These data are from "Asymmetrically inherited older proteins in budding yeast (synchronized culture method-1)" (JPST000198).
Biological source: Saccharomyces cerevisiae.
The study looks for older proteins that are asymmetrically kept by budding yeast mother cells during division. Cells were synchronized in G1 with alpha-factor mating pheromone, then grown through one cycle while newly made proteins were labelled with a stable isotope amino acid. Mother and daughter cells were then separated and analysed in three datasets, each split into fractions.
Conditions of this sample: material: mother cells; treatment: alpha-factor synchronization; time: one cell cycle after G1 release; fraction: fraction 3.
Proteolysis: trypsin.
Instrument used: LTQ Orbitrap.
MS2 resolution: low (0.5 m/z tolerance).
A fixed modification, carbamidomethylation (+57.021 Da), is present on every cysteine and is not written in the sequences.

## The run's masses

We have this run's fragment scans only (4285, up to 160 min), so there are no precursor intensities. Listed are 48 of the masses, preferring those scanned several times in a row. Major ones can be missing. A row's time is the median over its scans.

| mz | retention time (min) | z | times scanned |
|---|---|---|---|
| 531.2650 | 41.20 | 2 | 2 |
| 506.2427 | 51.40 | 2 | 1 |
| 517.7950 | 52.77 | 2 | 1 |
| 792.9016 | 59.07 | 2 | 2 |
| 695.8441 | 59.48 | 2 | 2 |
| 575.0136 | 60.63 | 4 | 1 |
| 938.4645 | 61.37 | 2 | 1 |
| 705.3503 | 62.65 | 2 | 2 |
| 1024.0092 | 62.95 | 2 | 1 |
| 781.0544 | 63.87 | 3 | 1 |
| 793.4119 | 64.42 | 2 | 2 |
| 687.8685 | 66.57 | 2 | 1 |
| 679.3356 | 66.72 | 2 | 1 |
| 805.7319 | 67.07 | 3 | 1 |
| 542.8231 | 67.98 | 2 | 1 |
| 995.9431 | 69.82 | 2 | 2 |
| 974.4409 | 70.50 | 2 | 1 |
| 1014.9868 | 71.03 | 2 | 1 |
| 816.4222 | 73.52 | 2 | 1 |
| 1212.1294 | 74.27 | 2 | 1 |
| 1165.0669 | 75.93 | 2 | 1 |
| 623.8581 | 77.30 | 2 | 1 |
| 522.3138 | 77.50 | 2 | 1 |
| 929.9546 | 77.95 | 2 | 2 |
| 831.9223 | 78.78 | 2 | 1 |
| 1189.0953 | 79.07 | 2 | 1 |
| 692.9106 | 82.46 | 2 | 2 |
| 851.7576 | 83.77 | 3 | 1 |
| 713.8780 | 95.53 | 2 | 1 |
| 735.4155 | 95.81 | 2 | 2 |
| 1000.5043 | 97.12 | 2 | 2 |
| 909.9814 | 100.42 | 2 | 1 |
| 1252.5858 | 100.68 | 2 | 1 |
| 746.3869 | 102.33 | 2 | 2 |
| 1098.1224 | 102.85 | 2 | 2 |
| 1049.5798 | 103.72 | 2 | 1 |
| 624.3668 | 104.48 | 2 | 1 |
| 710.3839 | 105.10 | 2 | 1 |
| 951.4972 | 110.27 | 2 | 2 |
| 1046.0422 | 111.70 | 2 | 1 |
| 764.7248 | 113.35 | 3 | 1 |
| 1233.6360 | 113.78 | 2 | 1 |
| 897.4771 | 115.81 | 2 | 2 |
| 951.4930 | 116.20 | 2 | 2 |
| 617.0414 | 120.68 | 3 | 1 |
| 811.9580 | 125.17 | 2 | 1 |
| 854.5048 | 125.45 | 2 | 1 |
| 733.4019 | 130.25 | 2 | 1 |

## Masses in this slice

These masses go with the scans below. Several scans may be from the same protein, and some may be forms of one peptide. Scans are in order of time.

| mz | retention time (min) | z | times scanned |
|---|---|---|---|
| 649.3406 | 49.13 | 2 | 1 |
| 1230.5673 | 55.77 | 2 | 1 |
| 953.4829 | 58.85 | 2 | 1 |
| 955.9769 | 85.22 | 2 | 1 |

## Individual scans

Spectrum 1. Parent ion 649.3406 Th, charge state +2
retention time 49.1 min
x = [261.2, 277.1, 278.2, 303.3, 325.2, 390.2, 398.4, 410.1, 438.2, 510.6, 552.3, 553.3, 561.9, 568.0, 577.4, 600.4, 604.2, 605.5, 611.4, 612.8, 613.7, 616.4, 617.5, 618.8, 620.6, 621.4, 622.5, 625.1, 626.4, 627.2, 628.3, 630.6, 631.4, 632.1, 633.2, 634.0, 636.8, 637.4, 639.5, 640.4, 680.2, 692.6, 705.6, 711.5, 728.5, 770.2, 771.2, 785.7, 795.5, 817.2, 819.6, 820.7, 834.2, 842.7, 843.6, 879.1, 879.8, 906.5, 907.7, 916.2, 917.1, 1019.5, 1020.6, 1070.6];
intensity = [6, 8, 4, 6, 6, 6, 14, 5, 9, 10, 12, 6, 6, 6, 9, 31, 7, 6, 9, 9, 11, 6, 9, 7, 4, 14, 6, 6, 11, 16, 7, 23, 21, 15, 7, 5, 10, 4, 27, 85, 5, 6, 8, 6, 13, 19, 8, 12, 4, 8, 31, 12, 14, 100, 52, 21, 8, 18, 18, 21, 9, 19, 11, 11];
Peptide candidates: {"QVNIDQPIENK": "99%"}
Assignments: 261.2 = y2 +NK | 390.2 = y3 +E | 600.4 = y5 +PI | 728.5 = y6 +Q | 1070.6 = y9 +NID | 795.5 = b7 | 711.5 = y6-NH3 | 325.2 = b3-NH3 | 438.2 = b4-NH3 | 552.3 = b5-H2O | 1019.5 = b9-H2O | 640.4 = precursor-H2O++

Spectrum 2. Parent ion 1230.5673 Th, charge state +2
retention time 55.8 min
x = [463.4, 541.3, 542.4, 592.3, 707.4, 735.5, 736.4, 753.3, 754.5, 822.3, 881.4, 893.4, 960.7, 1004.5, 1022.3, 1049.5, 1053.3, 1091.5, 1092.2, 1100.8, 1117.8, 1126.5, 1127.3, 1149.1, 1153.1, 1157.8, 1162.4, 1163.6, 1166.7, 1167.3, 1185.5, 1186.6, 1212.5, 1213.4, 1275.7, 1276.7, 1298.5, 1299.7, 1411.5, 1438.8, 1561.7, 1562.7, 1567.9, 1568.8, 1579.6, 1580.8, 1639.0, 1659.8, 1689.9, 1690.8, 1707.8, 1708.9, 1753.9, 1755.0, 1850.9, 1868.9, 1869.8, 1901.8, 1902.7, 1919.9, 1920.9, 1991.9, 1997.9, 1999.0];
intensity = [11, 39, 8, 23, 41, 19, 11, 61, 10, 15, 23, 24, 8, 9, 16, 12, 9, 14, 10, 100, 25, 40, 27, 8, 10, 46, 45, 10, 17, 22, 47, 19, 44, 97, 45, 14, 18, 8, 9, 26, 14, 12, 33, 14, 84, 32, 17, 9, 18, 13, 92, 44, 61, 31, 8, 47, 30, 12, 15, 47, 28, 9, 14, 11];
Peptide candidates: {"HAFANPDKPALIYEADDESDNK": "99%"}
Assignments: 463.4 = y4 | 592.3 = y5 +E | 707.4 = y6 +D | 822.3 = y7 +D | 893.4 = y8 +A | 1022.3 = y9 +E | 1185.5 = y10 +Y | 1298.5 = y11 +I | 1411.5 = y12 +L | 1579.6 = y14 +PA | 1707.8 = y15 +K | 1919.9 = y17 +PD | 1053.3 = y19++ +AN | 1126.5 = y20++ +F | 541.3 = b5 | 753.3 = b7 +PD | 881.4 = b8 +K | 1049.5 = b10 +PA | 1275.7 = b12 +LI | 1438.8 = b13 +Y | 1567.9 = b14 +E | 1639.0 = b15 +A | 1753.9 = b16 +D | 1868.9 = b17 +D | 1997.9 = b18 +E | 1100.8 = b20++ +SD | 1157.8 = b21++ +N | 1004.5 = y9-H2O | 1561.7 = y14-H2O | 1689.9 = y15-H2O | 1901.8 = y17-H2O | 735.5 = b7-H2O | 1850.9 = b17-H2O | 960.7 = y17++ or b9-H2O | 1162.4 = b11 or y21++ | 542.4 = b5 iso1 | 754.5 = b7 iso1 | 1186.6 = y10 iso1 | 1276.7 = b12 iso1 | 1299.7 = y11 iso1 | 1562.7 = y14-H2O iso1 | 1568.8 = b14 iso1 | 1580.8 = y14 iso1 | 1690.8 = y15-H2O iso1 | 1708.9 = y15 iso1 | 1755.0 = b16 iso1 | 1869.8 = b17 iso1 | 1920.9 = y17 iso1 | 1999.0 = b18 iso1

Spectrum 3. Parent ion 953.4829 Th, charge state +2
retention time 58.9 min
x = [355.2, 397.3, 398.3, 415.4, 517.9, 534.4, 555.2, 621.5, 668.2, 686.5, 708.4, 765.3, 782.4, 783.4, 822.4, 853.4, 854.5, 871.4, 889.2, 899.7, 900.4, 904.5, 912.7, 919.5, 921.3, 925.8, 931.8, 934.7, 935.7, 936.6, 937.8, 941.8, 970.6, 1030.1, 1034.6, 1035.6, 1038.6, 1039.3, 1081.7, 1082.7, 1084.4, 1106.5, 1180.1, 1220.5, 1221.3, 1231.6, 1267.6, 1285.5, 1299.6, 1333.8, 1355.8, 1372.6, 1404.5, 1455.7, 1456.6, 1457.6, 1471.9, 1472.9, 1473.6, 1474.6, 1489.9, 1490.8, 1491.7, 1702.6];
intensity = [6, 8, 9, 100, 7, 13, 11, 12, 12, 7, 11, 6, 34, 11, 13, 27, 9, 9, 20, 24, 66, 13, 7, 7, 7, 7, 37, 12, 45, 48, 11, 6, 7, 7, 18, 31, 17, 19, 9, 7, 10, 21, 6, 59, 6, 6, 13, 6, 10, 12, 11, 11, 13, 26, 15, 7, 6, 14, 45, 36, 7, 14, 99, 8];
Peptide candidates: {"EGSVEAINAVNNSSLPNGK(+6)": "98%"}
Assignments: 534.4 = y5 | 621.5 = y6 +S | 708.4 = y7 +S | 822.4 = y8 +N | 936.6 = y9 +N | 1035.6 = y10 +V | 1106.5 = y11 +A | 1220.5 = y12 +N | 1333.8 = y13 +I | 1404.5 = y14 +A | 889.2 = y18++ | 686.5 = b7 | 871.4 = b9 +NA | 970.6 = b10 +V | 1084.4 = b11 +N | 1285.5 = b13 +NS | 1372.6 = b14 +S | 919.5 = y9-NH3 | 355.2 = b4-H2O | 555.2 = b6-H2O | 668.2 = b7-H2O | 782.4 = b8-H2O | 853.4 = b9-H2O | 1267.6 = b13-H2O | 854.5 = b9-H2O iso1

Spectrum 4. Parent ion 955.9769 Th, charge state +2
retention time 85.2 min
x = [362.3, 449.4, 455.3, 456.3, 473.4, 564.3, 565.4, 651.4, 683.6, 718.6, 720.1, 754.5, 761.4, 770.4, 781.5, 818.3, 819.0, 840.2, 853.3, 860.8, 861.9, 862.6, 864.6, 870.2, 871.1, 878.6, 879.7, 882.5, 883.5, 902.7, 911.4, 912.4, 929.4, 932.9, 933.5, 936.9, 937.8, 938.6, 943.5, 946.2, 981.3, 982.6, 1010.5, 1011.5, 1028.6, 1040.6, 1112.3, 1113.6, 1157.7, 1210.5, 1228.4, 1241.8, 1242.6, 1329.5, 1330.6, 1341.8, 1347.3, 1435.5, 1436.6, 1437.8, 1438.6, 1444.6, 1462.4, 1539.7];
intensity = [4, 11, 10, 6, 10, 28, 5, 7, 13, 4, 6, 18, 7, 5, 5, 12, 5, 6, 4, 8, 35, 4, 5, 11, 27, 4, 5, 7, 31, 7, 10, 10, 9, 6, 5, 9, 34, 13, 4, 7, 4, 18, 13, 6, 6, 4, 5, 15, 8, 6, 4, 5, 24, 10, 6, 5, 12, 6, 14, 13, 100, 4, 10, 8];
Peptide candidates: {"AVSNTPVEMVEALDSSQK(+6)": "99%"}
Assignments: 683.6 = y6 | 754.5 = y7 +A | 883.5 = y8 +E | 982.6 = y9 +V | 1113.6 = y10 +M | 1242.6 = y11 +E | 1438.6 = y13 +PV | 720.1 = y13++ | 1539.7 = y14 +T | 871.1 = y16++ +SN | 473.4 = b5 | 929.4 = b9 | 1028.6 = b10 +V | 1157.7 = b11 +E | 761.4 = y14-H2O++ | 861.9 = y16-H2O++ | 651.4 = b7-H2O | 781.5 = b8-NH3 | 911.4 = b9-H2O | 1010.5 = b10-H2O | 1210.5 = b12-H2O | 455.3 = y4 or b5-H2O

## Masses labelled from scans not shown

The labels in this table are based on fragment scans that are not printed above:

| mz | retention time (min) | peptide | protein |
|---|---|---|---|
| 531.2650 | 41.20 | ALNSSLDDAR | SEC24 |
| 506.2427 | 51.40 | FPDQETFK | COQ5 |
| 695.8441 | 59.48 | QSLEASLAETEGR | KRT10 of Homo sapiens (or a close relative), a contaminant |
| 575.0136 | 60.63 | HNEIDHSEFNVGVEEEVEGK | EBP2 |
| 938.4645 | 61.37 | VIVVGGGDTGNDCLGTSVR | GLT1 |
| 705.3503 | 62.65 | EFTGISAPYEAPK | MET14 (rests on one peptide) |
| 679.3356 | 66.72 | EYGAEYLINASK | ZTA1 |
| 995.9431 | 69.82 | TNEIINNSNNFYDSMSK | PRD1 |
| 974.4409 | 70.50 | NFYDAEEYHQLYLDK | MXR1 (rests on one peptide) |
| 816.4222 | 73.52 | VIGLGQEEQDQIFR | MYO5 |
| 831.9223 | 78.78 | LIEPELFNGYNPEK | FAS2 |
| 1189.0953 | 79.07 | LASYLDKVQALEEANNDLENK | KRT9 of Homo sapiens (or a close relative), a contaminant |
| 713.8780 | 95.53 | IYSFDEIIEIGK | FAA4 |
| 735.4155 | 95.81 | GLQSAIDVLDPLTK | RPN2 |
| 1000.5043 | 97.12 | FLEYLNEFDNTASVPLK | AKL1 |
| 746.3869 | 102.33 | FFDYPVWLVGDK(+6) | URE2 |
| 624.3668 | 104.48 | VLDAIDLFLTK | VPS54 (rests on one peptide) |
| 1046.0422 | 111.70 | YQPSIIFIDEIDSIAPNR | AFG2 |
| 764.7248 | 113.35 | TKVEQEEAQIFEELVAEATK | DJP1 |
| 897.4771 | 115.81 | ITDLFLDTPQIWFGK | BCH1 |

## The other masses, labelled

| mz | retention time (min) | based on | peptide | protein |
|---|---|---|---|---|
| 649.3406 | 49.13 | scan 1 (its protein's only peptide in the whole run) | QVNIDQPIENK | YMR124W (rests on one peptide) |
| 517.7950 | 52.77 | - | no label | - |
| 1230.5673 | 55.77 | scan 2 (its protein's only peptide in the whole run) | HAFANPDKPALIYEADDESDNK | ACS2 (rests on one peptide) |
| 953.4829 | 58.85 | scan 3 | EGSVEAINAVNNSSLPNGK(+6) | BRE5 |
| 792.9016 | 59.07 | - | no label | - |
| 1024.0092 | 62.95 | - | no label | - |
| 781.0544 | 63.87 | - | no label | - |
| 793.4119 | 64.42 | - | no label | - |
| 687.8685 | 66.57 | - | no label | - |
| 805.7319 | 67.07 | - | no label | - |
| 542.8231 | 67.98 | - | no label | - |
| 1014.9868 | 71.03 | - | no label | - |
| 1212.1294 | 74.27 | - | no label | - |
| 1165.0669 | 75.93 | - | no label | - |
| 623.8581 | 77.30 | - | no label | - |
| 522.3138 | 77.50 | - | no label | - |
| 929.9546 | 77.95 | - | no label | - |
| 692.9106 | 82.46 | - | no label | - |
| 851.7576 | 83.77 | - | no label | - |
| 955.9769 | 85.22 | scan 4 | AVSNTPVEMVEALDSSQK(+6) | TMA108 |
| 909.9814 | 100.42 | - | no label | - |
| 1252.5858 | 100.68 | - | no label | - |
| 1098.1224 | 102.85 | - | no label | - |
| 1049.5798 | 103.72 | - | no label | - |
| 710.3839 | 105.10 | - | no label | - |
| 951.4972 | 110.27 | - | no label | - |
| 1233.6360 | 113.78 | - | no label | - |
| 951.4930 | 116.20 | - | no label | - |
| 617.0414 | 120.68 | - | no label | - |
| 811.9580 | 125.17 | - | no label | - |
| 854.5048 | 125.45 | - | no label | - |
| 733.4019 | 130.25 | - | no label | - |